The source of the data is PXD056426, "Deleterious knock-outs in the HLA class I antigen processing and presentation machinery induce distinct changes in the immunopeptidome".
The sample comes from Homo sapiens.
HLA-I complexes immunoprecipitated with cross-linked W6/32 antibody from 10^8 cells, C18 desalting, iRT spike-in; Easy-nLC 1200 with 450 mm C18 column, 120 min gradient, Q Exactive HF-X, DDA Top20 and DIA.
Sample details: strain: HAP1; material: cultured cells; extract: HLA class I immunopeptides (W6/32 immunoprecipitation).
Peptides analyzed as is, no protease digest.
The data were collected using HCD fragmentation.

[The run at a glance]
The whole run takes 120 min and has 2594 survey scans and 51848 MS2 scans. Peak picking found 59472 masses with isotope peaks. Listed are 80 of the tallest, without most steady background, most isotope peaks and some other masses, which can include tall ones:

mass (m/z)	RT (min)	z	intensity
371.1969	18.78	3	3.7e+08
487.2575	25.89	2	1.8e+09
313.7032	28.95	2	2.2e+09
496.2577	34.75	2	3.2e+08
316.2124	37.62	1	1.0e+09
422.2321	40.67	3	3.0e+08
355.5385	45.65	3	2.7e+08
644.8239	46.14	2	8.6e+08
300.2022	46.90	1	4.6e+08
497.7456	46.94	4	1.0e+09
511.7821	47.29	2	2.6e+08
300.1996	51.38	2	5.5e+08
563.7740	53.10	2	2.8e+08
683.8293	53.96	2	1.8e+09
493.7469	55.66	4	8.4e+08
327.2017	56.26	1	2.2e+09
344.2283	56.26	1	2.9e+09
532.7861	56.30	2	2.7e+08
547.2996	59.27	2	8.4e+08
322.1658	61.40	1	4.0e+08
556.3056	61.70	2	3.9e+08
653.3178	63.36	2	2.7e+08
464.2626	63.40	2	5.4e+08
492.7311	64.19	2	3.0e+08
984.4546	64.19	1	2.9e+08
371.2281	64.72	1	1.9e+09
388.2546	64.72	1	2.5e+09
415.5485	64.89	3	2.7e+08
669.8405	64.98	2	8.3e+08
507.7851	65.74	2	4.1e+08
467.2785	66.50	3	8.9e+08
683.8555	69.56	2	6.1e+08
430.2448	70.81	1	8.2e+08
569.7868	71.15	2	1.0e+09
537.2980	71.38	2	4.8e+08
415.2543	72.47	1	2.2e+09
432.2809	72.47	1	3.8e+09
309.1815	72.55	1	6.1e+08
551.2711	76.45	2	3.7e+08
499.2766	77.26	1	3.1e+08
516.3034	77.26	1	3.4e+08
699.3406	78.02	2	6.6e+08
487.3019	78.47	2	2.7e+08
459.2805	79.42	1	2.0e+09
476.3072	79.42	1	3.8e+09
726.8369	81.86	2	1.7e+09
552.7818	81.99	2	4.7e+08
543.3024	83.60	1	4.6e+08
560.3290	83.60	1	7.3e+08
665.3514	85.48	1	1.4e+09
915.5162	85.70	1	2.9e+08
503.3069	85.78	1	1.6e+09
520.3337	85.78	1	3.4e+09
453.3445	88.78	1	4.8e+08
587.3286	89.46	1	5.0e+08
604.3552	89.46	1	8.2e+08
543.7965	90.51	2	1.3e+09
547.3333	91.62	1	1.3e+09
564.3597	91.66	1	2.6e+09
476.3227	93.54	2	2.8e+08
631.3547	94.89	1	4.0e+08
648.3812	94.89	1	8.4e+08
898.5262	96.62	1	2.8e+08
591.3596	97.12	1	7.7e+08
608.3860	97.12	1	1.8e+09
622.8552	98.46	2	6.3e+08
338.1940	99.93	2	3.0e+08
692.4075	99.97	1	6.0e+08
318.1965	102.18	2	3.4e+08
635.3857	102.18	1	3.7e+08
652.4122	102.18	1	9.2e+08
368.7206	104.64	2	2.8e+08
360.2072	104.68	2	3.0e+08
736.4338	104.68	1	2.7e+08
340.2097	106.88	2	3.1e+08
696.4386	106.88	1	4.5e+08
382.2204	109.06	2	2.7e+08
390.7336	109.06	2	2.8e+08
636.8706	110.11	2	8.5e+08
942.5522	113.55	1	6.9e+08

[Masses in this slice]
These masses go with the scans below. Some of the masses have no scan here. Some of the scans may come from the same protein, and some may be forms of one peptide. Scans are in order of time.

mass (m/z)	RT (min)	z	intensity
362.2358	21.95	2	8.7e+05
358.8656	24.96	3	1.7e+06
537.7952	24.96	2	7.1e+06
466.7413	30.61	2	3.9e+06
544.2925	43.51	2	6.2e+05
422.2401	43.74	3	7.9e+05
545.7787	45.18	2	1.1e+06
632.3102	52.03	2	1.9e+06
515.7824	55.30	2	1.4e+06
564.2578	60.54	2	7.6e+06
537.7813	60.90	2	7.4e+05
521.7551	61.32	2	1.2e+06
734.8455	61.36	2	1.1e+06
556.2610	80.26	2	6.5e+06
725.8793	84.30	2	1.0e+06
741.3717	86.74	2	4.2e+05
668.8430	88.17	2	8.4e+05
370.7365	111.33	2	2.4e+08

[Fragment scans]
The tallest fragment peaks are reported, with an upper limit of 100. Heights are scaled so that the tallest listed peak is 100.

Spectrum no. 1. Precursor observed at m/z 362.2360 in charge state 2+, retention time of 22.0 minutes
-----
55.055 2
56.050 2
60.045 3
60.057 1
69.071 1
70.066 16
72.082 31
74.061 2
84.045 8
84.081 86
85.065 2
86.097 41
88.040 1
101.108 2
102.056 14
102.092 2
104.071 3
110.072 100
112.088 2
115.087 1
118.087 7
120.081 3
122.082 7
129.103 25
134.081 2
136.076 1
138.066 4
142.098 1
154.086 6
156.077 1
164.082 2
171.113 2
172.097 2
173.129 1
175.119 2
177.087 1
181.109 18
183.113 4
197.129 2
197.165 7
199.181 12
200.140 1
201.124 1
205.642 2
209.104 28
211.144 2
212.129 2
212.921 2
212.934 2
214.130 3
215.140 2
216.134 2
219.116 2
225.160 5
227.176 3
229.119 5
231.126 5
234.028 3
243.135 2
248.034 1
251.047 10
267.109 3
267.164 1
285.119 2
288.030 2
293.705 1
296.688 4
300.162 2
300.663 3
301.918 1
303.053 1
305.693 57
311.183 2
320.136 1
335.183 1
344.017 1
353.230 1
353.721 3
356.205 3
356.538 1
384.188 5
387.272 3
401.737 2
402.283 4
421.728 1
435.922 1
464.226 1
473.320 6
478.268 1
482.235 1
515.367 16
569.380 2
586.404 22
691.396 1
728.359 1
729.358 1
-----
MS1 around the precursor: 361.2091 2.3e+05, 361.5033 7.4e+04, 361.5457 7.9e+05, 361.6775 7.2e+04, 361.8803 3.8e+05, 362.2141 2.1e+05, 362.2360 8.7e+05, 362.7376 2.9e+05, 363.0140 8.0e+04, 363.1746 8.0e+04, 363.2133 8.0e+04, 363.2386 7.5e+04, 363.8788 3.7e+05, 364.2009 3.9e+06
Candidate: no reliable match

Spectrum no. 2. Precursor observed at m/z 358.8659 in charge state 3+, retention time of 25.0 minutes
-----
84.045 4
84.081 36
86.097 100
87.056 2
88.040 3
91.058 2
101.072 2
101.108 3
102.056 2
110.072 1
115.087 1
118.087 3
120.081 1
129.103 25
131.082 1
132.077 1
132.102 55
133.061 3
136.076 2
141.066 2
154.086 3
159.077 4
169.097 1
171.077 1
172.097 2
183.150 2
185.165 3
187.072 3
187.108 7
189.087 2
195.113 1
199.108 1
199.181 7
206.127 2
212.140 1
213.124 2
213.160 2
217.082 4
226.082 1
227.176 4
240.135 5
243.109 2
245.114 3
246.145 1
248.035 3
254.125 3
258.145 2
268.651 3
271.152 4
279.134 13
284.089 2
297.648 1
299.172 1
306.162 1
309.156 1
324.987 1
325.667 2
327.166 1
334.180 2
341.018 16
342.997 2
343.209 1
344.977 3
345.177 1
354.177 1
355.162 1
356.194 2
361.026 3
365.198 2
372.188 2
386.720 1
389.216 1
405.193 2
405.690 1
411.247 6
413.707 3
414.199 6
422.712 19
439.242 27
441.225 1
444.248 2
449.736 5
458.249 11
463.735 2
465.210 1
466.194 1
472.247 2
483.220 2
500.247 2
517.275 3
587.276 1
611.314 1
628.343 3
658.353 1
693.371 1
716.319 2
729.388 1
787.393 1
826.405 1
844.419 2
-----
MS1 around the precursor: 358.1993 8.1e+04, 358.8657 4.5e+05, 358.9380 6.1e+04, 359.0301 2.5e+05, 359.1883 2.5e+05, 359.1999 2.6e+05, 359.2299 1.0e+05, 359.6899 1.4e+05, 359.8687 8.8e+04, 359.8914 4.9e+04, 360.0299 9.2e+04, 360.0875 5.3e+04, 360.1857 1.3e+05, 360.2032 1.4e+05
Candidate: KENQKTDVL
Certainty: 99%
Close rivals: none in contention
Source protein: BCL-6 corepressor (BCOR, Q6W2J9)
Annotated peaks: 84.045 imm E-H2O; 84.081 imm K-NH3; 86.097 imm L/I; 87.056 imm N; 88.040 imm D; 101.072 imm Q; 101.108 a1+; 102.056 imm E; 132.102 y1+; 189.087 internal TD-CO; 213.160 y2-H2O+; 217.082 internal TD; 240.135 b2-H2O+; 243.109 internal NQ; 258.145 b2+; 306.162 b5-NH3++; 327.166 internal KTD-H2O; 345.177 internal KTD; 354.177 b3-H2O+; 355.162 b3-NH3+; 356.194 b6-H2O++; 365.198 b6++; 372.188 b3+; 413.707 b7-H2O++; 414.199 b7-NH3++; 422.712 b7++; 444.248 internal KTDV; 463.735 b8-NH3++; 472.247 b8++; 483.220 b4-NH3+; 500.247 b4+; 611.314 b5-NH3+; 628.343 b5+; 729.388 b6+; 826.405 b7-H2O+; 844.419 b7+

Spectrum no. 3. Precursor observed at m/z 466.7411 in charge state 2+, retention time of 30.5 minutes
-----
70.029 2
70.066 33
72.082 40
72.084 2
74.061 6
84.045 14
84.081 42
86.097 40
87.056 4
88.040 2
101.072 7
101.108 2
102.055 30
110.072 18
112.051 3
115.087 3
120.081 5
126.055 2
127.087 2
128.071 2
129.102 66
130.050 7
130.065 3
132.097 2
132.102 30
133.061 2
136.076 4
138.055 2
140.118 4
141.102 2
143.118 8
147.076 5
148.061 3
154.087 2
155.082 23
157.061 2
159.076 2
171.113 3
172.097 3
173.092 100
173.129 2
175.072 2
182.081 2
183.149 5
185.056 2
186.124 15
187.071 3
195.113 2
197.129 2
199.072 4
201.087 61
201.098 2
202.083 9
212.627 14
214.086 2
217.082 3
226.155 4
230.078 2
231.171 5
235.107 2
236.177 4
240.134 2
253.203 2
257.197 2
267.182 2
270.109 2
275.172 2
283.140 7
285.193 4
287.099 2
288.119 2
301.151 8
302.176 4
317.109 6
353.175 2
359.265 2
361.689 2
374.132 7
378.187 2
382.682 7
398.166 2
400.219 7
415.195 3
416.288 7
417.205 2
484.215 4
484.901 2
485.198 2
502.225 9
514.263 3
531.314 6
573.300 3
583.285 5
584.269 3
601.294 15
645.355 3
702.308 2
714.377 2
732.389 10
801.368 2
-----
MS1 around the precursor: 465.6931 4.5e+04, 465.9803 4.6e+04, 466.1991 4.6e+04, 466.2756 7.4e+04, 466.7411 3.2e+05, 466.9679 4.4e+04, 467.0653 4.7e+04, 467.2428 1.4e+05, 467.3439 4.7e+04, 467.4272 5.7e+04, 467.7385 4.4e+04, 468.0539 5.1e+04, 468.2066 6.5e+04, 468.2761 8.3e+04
Candidate: AESNDGKVL
Certainty: 99%
Close rivals: none in contention
Source protein: BCL-6 corepressor (BCOR, Q6W2J9)
Annotated peaks: 72.082 imm V; 84.045 imm E-H2O; 84.081 imm K-NH3; 86.097 imm L/I; 87.056 imm N; 88.040 imm D; 101.108 imm K; 102.055 imm E; 132.102 y1+; 173.092 a2+; 201.087 b2+; 231.171 y2+; 270.109 b3-H2O+; 285.193 internal GKV; 287.099 internal NDG; 288.119 b3+; 301.151 internal DGK; 317.109 internal SND; 359.265 y3+; 374.132 internal SNDG; 400.219 internal DGKV; 415.195 internal NDGK; 416.288 y4+; 531.314 y5+; 645.355 y6+; 702.308 b7+; 714.377 y7-H2O+; 732.389 y7+; 801.368 b8+

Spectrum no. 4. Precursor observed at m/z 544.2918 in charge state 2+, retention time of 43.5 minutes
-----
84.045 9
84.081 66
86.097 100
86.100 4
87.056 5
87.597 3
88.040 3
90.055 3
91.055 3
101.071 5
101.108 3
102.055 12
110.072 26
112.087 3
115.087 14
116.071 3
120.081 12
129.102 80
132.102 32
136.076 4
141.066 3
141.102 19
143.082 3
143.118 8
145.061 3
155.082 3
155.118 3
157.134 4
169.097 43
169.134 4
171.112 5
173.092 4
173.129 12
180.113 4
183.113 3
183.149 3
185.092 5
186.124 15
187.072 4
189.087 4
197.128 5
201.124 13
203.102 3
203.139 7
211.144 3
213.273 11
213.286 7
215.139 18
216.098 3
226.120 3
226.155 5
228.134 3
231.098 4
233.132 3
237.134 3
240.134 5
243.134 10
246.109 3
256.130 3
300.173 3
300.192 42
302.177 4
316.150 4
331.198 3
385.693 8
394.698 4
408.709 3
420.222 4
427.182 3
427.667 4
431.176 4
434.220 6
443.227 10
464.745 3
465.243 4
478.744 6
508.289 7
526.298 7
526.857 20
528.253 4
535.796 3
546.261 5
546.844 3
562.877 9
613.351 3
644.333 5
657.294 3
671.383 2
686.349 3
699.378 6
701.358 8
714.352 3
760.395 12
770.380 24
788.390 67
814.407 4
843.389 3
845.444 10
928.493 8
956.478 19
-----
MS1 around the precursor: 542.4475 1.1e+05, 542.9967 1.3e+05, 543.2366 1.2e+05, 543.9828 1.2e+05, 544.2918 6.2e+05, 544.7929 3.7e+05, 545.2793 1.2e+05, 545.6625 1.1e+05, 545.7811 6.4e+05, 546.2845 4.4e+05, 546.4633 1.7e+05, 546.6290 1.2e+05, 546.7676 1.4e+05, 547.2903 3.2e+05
Candidate: LESRSAGSPAL
Certainty: 99%
Close rivals: none in contention
Source protein: Sal-like protein 3 (SALL3, Q9BXA9)
Annotated peaks: 84.045 imm E-H2O; 86.097 imm L/I; 102.055 imm E; 112.087 imm R-NH3; 132.102 y1+; 203.139 y2+; 215.139 a2+; 216.098 internal SAG; 243.134 b2+; 256.130 internal SPA; 300.192 y3+; 385.693 b8-H2O++; 394.698 b8++; 434.220 b9-H2O++; 443.227 b9++; 478.744 b10++; 644.333 b6+; 701.358 b7+; 760.395 a8+; 770.380 b8-H2O+; 788.390 b8+; 845.444 y9+; 956.478 b10+

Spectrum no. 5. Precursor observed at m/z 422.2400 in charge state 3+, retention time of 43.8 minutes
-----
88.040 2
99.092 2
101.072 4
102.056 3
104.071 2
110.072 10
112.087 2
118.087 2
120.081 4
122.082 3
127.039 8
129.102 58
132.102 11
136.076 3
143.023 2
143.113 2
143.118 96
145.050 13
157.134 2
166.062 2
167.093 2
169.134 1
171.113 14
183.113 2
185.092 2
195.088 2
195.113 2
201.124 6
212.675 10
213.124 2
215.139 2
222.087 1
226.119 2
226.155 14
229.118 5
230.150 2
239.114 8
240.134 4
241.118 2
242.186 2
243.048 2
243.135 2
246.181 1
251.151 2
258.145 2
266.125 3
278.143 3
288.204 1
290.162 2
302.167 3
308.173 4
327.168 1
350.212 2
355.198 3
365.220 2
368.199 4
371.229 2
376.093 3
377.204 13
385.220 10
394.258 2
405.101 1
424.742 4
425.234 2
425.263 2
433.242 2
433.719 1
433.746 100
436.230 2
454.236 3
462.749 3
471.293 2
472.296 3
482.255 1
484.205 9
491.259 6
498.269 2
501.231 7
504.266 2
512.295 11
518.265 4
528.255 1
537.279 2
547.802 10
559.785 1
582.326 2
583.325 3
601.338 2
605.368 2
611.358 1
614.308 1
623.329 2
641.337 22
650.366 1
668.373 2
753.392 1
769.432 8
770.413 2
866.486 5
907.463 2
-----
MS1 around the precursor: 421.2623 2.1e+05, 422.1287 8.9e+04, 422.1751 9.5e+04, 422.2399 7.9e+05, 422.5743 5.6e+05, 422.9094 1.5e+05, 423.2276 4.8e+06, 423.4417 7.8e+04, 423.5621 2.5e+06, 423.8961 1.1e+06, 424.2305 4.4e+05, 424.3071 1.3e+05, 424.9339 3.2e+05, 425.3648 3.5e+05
Candidate: GIIDPKESHRL
Certainty: 99%
Close rivals: none in contention
Source protein: Desmoplakin (DSP, P15924)
Annotated peaks: 88.040 imm D; 102.056 imm E; 110.072 imm H; 112.087 imm R-NH3; 132.102 y1+; 143.118 a2+; 171.113 b2+; 201.124 internal ID-CO; 226.155 internal PK; 229.118 internal ID; 288.204 y2+; 355.198 internal PKE; 385.220 y6++; 424.742 y7-H2O++; 425.234 y7-NH3++; 425.263 y3+; 433.746 y7++; 482.255 y8-H2O++; 491.259 y8++; 512.295 y4+; 547.802 y9++; 623.329 y5-H2O+; 641.337 y5+; 769.432 y6+; 866.486 y7+
Likely also present: KEENVGLHQTL, charge 3, m/z 423.23; its peaks: 258.145 b2+; 498.269 y4+; 501.231 b4+; 668.373 y6+; 907.463 b8+

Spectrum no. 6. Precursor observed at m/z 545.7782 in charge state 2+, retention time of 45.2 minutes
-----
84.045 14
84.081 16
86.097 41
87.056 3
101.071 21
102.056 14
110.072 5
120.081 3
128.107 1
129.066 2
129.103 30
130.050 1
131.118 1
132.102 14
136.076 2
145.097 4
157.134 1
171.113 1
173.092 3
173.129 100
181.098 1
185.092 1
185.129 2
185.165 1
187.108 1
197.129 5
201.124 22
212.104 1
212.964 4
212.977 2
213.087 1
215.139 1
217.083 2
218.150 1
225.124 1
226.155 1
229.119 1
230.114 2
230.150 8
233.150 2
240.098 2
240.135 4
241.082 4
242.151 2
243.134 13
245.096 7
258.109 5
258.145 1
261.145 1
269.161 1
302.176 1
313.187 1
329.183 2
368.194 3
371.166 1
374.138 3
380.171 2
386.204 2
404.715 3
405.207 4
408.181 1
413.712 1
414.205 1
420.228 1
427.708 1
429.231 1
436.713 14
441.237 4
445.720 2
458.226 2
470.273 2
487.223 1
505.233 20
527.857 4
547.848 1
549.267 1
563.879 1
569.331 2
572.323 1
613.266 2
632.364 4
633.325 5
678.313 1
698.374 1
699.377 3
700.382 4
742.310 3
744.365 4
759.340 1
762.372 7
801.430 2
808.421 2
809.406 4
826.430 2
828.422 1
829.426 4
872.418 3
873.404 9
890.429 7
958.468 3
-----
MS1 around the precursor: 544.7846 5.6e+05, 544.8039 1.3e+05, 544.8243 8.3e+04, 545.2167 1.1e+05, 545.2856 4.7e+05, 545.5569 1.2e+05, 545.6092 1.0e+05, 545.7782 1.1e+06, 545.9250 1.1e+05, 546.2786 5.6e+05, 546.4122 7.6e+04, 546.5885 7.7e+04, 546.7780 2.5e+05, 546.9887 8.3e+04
Candidate: SLQEKPM[Oxidation]EI
Certainty: 99%
Close rivals: none in contention
Source protein: Serine/threonine-protein kinase ULK1 (ULK1, O75385)
Annotated peaks: 84.045 imm E-H2O; 84.081 imm K-NH3; 86.097 imm L/I; 101.071 imm Q; 102.056 imm E; 132.102 y1+; 173.129 a2+; 201.124 b2+; 226.155 internal KP; 230.114 internal QE-CO; 230.150 internal EK-CO; 240.098 internal QE-H2O; 240.135 internal EK-H2O; 242.151 internal LQ; 243.134 y2-H2O+; 245.096 internal PM[Oxidation]; 258.109 internal QE; 258.145 internal EK; 261.145 y2+; 329.183 b3+; 368.194 internal QEK-H2O; 374.138 internal PM[Oxidation]E; 386.204 internal QEK; 408.181 y3+; 436.713 y7-H2O++; 441.237 y4-CH4SO+; 445.720 y7++; 458.226 b4+; 487.223 y4-H2O+; 505.233 y4+; 569.331 y5-CH4SO+; 633.325 y5+; 698.374 y6-CH4SO+; 744.365 y6-H2O+; 762.372 y6+; 826.430 y7-CH4SO+; 872.418 y7-H2O+; 873.404 y7-NH3+; 890.429 y7+

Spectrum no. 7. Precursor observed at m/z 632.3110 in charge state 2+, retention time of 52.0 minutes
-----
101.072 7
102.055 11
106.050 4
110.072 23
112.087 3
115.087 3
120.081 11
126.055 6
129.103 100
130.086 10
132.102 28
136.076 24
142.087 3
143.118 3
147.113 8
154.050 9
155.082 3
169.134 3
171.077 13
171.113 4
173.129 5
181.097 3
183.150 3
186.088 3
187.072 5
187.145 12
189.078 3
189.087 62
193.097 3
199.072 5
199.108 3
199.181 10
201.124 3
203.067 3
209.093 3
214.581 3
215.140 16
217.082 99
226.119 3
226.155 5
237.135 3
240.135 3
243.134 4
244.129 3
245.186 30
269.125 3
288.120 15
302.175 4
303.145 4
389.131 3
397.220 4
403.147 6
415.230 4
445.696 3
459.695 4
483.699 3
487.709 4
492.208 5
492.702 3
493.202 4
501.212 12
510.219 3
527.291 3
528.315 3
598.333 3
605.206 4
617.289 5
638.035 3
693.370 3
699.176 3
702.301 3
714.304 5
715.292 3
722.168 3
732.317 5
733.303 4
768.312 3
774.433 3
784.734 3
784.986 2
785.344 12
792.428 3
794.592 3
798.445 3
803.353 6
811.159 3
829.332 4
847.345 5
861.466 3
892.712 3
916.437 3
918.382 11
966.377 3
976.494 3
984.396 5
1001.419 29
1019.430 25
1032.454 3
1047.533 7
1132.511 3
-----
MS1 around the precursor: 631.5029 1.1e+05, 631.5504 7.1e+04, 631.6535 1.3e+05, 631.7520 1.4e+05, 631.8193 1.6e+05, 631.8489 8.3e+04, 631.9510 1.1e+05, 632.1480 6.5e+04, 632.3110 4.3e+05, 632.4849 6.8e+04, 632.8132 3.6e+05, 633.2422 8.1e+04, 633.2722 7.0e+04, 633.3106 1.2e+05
Candidate: SEADSDKNATIL
Certainty: 99%
Close rivals: none in contention
Source protein: Desmoplakin (DSP, P15924)
Annotated peaks: 102.055 imm E; 132.102 y1+; 186.088 internal NA; 187.072 internal AD; 187.145 internal TI-CO; 189.087 a2+; 199.072 b2-H2O+; 203.067 internal DS; 215.140 internal TI; 217.082 b2+; 244.129 internal DK; 245.186 y2+; 288.120 b3+; 389.131 internal ADSD; 403.147 b4+; 415.230 internal KNAT; 459.695 b9++; 501.212 b10-H2O++; 510.219 b10++; 605.206 b6+; 715.292 b7-H2O+; 733.303 b7+; 774.433 y7+; 829.332 b8-H2O+; 847.345 b8+; 861.466 y8+; 918.382 b9+; 976.494 y9+; 1001.419 b10-H2O+; 1019.430 b10+; 1047.533 y10+; 1132.511 b11+

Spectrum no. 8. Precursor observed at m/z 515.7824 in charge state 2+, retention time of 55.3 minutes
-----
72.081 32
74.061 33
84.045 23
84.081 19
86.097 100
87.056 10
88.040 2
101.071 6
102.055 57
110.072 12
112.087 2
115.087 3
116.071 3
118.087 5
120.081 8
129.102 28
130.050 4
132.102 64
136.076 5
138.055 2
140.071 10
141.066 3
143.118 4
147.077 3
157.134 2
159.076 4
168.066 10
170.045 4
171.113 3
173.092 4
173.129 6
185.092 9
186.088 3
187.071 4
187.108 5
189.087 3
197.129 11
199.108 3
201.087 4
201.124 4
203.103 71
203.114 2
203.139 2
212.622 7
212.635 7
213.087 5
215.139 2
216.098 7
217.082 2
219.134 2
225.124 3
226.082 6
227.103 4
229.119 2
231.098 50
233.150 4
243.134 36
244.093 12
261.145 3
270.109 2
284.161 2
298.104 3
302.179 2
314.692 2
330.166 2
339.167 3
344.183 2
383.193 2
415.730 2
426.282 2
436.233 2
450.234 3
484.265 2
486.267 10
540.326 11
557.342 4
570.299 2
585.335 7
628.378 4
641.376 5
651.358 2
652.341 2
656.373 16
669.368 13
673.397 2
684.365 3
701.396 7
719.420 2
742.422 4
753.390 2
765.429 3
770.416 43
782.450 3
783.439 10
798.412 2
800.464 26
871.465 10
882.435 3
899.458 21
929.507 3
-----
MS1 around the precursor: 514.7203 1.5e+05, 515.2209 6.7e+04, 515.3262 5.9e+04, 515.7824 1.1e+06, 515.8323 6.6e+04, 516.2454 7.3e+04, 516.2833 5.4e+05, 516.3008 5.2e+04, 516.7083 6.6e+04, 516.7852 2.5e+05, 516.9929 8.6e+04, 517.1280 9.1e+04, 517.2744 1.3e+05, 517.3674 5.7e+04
Candidate: TEVRVANEL
Certainty: 99%
Close rivals: none in contention
Source protein: Solute carrier family 66 member 2 (SLC66A2, Q8N2U9)
Annotated peaks: 72.081 imm V; 74.061 a1+; 84.045 imm E-H2O; 86.097 imm L/I; 87.056 imm N; 102.055 imm E; 112.087 imm R-NH3; 132.102 y1+; 143.118 internal VA-CO; 171.113 internal VA; 186.088 internal AN; 201.124 internal EV-CO; 203.103 a2+; 213.087 b2-H2O+; 216.098 internal NE-CO; 226.082 internal NE-H2O; 229.119 internal EV; 231.098 b2+; 243.134 y2-H2O+; 244.093 internal NE; 261.145 y2+; 330.166 b3+; 426.282 internal VRVA; 450.234 b8++; 486.267 b4+; 557.342 a5+; 585.335 b5+; 628.378 a6+; 656.373 b6+; 684.365 y6-NH3+; 701.396 y6+; 742.422 a7+; 753.390 b7-NH3+; 770.416 b7+; 782.450 y7-H2O+; 783.439 y7-NH3+; 800.464 y7+; 871.465 a8+; 882.435 b8-NH3+; 899.458 b8+; 929.507 y8+

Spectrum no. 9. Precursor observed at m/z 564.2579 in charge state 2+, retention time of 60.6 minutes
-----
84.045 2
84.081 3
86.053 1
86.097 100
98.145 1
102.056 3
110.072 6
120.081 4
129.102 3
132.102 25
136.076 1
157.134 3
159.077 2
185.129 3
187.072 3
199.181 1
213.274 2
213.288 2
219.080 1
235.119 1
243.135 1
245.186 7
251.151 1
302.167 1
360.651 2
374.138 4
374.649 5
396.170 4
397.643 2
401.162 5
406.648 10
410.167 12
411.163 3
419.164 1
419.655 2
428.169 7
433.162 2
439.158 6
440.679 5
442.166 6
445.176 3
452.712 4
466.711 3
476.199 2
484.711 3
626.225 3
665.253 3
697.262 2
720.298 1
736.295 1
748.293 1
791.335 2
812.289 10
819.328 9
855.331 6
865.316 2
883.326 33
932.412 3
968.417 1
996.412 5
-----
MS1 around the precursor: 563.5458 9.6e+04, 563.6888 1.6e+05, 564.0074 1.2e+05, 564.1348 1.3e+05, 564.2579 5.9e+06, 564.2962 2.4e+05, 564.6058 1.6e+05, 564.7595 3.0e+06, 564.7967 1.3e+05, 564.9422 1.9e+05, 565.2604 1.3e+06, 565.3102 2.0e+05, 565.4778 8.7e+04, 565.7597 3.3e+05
Candidate: GEDHPEM[Oxidation]ALL
Certainty: 99%
Close rivals: none in contention
Source protein: Clustered mitochondria protein homolog (CLUH, O75153)
Annotated peaks: 84.045 imm E-H2O; 86.097 imm L/I; 102.056 imm E; 110.072 imm H; 132.102 y1+; 157.134 internal AL-CO; 159.077 a2+; 185.129 internal AL; 187.072 b2+; 219.080 internal M[Oxidation]A; 235.119 internal HP; 245.186 y2+; 374.138 internal PEM[Oxidation]; 397.643 b7-H2O++; 406.648 b7++; 411.163 a4+; 433.162 b8-H2O++; 439.158 b4+; 442.166 b8++; 445.176 internal PEM[Oxidation]A; 665.253 b6+; 748.293 b7-CH4SO+; 812.289 b7+; 819.328 b8-CH4SO+; 855.331 a8+; 865.316 b8-H2O+; 883.326 b8+; 932.412 b9-CH4SO+; 968.417 a9+; 996.412 b9+

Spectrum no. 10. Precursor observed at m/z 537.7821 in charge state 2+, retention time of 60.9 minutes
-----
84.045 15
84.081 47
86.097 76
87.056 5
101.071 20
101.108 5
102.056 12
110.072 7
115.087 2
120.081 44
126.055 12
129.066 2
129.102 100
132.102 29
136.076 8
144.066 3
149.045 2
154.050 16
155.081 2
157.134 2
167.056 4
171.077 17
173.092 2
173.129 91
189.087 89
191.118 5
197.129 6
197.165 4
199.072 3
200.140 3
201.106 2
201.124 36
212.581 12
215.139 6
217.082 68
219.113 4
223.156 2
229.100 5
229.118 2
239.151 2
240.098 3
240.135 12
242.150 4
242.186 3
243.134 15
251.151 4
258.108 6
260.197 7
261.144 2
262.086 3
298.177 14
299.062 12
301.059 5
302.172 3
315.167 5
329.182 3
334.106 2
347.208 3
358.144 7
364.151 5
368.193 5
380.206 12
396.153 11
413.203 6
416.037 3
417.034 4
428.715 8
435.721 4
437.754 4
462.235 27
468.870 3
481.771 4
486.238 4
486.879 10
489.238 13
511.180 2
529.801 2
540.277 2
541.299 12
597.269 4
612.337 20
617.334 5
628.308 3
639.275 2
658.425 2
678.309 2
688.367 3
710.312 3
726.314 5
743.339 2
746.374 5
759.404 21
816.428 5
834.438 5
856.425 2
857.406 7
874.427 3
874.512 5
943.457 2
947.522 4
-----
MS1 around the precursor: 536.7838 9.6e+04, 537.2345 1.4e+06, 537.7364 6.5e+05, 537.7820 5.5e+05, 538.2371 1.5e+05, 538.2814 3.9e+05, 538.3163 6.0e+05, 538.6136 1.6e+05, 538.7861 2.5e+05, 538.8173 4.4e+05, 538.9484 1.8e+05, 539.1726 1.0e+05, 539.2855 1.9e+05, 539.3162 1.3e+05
Compared with scan 6, the neutral mass is about 15.99 Da lighter. The peaks in common include scan 6's b2+, b3+, y1+ and y2+. Shifted by that mass: that scan's y4+ to 489.238, y5+ to 617.334, y6+ to 746.374, y7+ to 874.427.
Candidate: SLQEKPMEI
Certainty: 99%
Close rivals: none in contention
Source protein: Serine/threonine-protein kinase ULK1 (ULK1, O75385)
Annotated peaks: 84.045 imm E-H2O; 84.081 imm K-NH3; 86.097 imm L/I; 101.071 imm Q; 101.108 imm K; 102.056 imm E; 132.102 y1+; 173.129 a2+; 201.124 b2+; 243.134 y2-H2O+; 261.144 y2+; 329.182 b3+; 358.144 internal PME; 428.715 y7-H2O++; 486.238 internal EKPM; 489.238 y4+; 617.334 y5+; 746.374 y6+; 856.425 y7-H2O+; 857.406 y7-NH3+; 874.427 y7+; 943.457 b8+
Likely also present: KLMSDLQKL, charge 2, m/z 538.32; its peaks: 242.186 b2+; 260.197 y2+; 688.367 b6+; 816.428 b7+; 834.438 y7+; 947.522 y8+

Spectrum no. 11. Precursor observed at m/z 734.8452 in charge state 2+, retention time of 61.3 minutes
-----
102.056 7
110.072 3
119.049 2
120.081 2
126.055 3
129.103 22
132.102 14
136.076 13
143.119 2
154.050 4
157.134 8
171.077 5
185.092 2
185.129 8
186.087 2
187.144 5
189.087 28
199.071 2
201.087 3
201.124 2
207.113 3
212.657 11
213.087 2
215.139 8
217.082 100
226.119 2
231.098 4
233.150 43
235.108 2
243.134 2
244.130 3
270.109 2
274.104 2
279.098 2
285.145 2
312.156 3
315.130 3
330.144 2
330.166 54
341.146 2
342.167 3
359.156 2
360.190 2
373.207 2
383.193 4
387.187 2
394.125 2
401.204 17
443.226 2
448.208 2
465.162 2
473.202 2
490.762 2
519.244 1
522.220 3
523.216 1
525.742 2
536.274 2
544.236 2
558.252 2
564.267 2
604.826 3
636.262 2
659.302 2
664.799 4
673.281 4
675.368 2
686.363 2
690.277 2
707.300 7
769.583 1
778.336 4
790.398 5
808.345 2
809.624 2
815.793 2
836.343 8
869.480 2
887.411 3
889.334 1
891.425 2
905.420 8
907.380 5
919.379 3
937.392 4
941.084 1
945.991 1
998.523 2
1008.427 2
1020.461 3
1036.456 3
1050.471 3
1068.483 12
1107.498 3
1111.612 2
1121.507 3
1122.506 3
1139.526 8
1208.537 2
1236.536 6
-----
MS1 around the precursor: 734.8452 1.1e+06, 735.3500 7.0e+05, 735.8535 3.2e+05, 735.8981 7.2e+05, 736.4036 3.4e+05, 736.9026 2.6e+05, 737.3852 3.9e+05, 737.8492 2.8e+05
Candidate: SELAYDDKNAETL
Certainty: 99%
Close rivals: none in contention
Source protein: Sal-like protein 3 (SALL3, Q9BXA9)
Annotated peaks: 102.056 imm E; 132.102 y1+; 136.076 imm Y; 157.134 internal LA-CO; 185.129 internal LA; 186.087 internal NA; 189.087 a2+; 199.071 b2-H2O+; 201.087 internal AE; 207.113 internal AY-CO; 213.087 internal ET-H2O; 215.139 y2-H2O+; 217.082 b2+; 231.098 internal ET; 233.150 y2+; 235.108 internal AY; 243.134 internal EL; 244.130 internal DK; 279.098 internal YD; 312.156 b3-H2O+; 315.130 internal NAE; 330.166 b3+; 359.156 internal DDK; 373.207 a4+; 383.193 b4-H2O+; 387.187 y7-NH3++; 394.125 internal YDD; 401.204 b4+; 443.226 internal KNAE; 465.162 internal AYDD; 473.202 internal DDKN; 522.220 internal YDDK; 525.742 y9-H2O++; 536.274 a5+; 564.267 b5+; 675.368 y6+; 790.398 y7+; 887.411 y8-H2O+; 905.420 y8+; 1036.456 b9+; 1050.471 y9-H2O+; 1068.483 y9+; 1107.498 b10+; 1121.507 y10-H2O+; 1122.506 y10-NH3+; 1139.526 y10+; 1208.537 a11+; 1236.536 b11+

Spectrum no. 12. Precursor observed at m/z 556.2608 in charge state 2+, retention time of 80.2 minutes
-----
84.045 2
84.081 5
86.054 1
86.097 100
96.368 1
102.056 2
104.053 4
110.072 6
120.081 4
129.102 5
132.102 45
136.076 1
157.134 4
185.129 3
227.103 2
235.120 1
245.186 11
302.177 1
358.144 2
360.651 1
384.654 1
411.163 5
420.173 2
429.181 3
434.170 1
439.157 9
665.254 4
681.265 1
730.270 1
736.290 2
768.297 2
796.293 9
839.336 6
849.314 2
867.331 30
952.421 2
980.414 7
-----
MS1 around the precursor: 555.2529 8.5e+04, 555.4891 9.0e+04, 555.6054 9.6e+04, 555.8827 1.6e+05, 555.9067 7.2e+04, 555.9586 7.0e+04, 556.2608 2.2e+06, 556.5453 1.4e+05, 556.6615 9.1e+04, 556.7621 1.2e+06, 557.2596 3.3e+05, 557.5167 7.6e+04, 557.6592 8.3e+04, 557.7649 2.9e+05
Against scan 9, this peptide measures about 15.99 Da lighter. The peaks in common include that scan's b4+, b6+, y1+ and y2+. Shifted by that mass, divided by the ion's charge: scan 9's b7+ to 796.293, b8+ to 867.331, b8++ to 434.170, b9+ to 980.414.
Candidate: GEDHPEMALL
Certainty: 99%
Close rivals: none in contention
Source protein: Clustered mitochondria protein homolog (CLUH, O75153)
Annotated peaks: 84.045 imm E-H2O; 86.097 imm L/I; 102.056 imm E; 104.053 imm M; 110.072 imm H; 132.102 y1+; 157.134 internal AL-CO; 185.129 internal AL; 227.103 internal PE; 235.120 internal HP; 245.186 y2+; 358.144 internal PEM; 411.163 a4+; 429.181 internal PEMA; 434.170 b8++; 439.157 b4+; 665.254 b6+; 768.297 a7+; 796.293 b7+; 839.336 a8+; 849.314 b8-H2O+; 867.331 b8+; 952.421 a9+; 980.414 b9+

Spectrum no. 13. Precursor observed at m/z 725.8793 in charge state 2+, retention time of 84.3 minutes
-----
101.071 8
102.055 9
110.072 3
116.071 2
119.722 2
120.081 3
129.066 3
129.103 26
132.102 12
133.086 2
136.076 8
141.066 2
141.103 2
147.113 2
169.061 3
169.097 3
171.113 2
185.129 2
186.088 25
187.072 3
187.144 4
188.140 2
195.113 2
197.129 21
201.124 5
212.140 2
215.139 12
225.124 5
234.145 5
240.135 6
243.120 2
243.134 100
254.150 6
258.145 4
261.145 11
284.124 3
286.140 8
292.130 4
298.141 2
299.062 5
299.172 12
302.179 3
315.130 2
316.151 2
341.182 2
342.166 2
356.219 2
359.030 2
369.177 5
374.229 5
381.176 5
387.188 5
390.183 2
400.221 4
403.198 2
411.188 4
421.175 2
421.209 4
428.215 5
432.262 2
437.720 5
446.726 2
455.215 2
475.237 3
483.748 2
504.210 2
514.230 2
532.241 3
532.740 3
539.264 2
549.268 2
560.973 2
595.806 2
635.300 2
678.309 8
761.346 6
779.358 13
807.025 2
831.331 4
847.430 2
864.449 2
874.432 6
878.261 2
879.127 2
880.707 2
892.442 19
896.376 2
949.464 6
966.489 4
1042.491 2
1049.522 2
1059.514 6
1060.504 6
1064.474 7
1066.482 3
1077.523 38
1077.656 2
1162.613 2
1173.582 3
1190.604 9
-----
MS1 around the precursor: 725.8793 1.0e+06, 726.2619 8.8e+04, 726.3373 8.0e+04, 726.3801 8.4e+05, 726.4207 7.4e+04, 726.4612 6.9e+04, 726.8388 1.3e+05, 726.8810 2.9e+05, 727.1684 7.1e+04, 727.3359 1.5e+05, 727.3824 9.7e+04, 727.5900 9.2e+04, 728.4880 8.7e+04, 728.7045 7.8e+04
Candidate: KEYQETIGQIEL
Certainty: 99%
Close rivals: none in contention
Source protein: Intermediate filament family orphan 2 (IFFO2, Q5TF58)
Annotated peaks: 101.071 imm Q; 102.055 imm E; 132.102 y1+; 136.076 imm Y; 171.113 internal IG; 186.088 internal GQ; 187.144 internal TI-CO; 197.129 internal TI-H2O; 215.139 internal TI; 240.135 b2-H2O+; 243.134 y2-H2O+; 258.145 b2+; 261.145 y2+; 292.130 internal YQ; 299.172 internal IGQ; 356.219 y3-H2O+; 374.229 y3+; 381.176 b6-H2O++; 390.183 b6++; 400.221 internal TIGQ; 403.198 b3-H2O+; 421.175 internal EYQ; 421.209 b3+; 428.215 internal GQIE; 437.720 b7-H2O++; 446.726 b7++; 475.237 b8++; 532.241 b4-NH3+; 539.264 b9++; 549.268 b4+; 595.806 b10++; 678.309 b5+; 761.346 b6-H2O+; 779.358 b6+; 864.449 a7+; 874.432 b7-H2O+; 892.442 b7+; 949.464 b8+; 1049.522 a9+; 1059.514 b9-H2O+; 1060.504 b9-NH3+; 1077.523 b9+; 1162.613 a10+; 1173.582 b10-NH3+; 1190.604 b10+

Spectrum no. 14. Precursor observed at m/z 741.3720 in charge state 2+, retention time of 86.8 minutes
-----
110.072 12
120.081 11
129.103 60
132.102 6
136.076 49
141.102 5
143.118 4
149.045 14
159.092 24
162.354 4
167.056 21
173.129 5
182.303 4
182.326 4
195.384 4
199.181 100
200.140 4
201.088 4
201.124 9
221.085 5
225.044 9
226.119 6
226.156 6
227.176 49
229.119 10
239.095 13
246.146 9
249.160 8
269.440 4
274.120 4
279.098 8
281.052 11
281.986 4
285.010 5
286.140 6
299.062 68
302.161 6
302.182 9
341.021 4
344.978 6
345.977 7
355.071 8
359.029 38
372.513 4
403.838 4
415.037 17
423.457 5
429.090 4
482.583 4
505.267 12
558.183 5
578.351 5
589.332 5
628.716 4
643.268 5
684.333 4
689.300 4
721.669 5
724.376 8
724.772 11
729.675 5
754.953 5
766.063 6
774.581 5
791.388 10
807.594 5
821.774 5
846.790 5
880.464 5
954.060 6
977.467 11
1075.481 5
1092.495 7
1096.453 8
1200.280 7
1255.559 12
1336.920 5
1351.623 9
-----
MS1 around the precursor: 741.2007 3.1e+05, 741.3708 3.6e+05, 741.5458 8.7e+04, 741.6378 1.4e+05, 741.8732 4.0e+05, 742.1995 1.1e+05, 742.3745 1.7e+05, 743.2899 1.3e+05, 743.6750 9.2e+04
Candidate: LLYDWSDKNTNI
Certainty: 99%
Close rivals: none in contention
Source protein: Desmoplakin (DSP, P15924)
Annotated peaks: 132.102 y1+; 136.076 imm Y; 159.092 imm W; 199.181 a2+; 227.176 b2+; 229.119 y2-NH3+; 246.146 y2+; 505.267 b4+; 589.332 y5+; 791.388 y7+; 977.467 y8+; 1075.481 y9-NH3+; 1092.495 y9+; 1255.559 y10+; 1351.623 y11-NH3+

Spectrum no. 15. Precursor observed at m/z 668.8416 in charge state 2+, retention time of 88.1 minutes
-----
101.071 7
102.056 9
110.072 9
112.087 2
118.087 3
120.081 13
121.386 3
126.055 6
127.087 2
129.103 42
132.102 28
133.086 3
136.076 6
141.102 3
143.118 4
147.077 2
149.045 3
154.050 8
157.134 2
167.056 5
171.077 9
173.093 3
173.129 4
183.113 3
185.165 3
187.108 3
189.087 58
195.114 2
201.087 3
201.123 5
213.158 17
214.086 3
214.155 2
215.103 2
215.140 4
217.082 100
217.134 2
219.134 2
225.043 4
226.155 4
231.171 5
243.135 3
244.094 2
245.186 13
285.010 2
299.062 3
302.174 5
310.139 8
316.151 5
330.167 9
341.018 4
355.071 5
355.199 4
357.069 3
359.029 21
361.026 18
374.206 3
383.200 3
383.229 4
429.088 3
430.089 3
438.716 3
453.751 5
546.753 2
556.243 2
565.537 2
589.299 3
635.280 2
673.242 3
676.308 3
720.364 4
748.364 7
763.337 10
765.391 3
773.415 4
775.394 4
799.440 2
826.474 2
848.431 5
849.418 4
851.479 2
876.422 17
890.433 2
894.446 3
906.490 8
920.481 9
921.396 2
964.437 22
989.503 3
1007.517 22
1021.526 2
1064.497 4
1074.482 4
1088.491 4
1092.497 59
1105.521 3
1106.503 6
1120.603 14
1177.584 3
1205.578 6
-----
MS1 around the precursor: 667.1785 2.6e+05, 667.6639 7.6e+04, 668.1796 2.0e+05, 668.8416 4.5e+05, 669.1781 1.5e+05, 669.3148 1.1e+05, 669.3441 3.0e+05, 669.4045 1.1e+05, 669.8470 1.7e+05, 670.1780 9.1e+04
Candidate: SELSFREDQIL
Certainty: 99%
Close rivals: none in contention
Source protein: LIM/homeobox protein Lhx4 (LHX4, Q969G2)
Annotated peaks: 101.071 imm Q; 102.056 imm E; 112.087 imm R-NH3; 120.081 imm F; 132.102 y1+; 173.129 internal LS-CO; 183.113 internal LS-H2O; 189.087 a2+; 201.123 internal LS; 215.140 internal EL-CO; 217.082 b2+; 243.135 internal EL; 244.094 internal DQ; 245.186 y2+; 302.174 a3+; 330.167 b3+; 546.753 b9++; 720.364 b6+; 773.415 y6+; 849.418 b7+; 920.481 y7+; 964.437 b8+; 989.503 y8-H2O+; 1007.517 y8+; 1064.497 a9+; 1074.482 b9-H2O+; 1092.497 b9+; 1120.603 y9+; 1177.584 a10+; 1205.578 b10+

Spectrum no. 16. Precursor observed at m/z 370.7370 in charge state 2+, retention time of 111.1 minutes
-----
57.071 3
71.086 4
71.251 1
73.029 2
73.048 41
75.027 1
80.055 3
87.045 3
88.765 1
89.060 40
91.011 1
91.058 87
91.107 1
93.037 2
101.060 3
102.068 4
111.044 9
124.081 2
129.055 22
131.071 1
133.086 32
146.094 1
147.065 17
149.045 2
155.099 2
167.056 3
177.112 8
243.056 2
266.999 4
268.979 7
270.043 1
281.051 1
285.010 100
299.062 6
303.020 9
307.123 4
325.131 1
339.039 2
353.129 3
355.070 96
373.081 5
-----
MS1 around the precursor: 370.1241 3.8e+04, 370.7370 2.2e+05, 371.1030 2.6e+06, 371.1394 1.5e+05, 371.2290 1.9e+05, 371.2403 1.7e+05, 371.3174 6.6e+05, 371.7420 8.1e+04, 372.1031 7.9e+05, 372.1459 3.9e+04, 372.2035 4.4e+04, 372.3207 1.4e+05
Candidate: unassigned

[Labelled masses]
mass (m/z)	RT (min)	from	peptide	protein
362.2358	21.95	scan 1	unassigned	-
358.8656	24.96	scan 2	KENQKTDVL	BCOR
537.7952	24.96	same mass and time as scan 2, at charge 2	KENQKTDVL	BCOR
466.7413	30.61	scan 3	AESNDGKVL	BCOR
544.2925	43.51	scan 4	LESRSAGSPAL	SALL3
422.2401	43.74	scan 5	GIIDPKESHRL	DSP
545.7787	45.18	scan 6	SLQEKPM[Oxidation]EI	ULK1
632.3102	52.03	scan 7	SEADSDKNATIL	DSP
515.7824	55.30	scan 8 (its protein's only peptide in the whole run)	TEVRVANEL	SLC66A2 (rests on one peptide)
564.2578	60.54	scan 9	GEDHPEM[Oxidation]ALL	CLUH
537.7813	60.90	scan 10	SLQEKPMEI	ULK1
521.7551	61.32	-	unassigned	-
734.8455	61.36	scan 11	SELAYDDKNAETL	SALL3
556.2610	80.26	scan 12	GEDHPEMALL	CLUH
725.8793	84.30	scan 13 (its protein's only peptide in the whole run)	KEYQETIGQIEL	IFFO2 (rests on one peptide)
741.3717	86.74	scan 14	LLYDWSDKNTNI	DSP
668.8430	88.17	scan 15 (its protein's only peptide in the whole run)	SELSFREDQIL	LHX4 (rests on one peptide)
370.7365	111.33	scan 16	unassigned	-

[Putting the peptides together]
- Scans 2 and 3: 2 peptides of BCL-6 corepressor (BCOR, Q6W2J9). These scans cover residues 947-955 and 1325-1333 of its 1755 residues.
- Scans 4 and 11: 2 peptides of Sal-like protein 3 (SALL3, Q9BXA9). These scans cover residues 781-793 and 886-896 of its 1300 residues.
- Scans 5, 7 and 14: 3 peptides of Desmoplakin (DSP, P15924). These scans cover residues 294-305, 1739-1750 and 2376-2386 of its 2871 residues.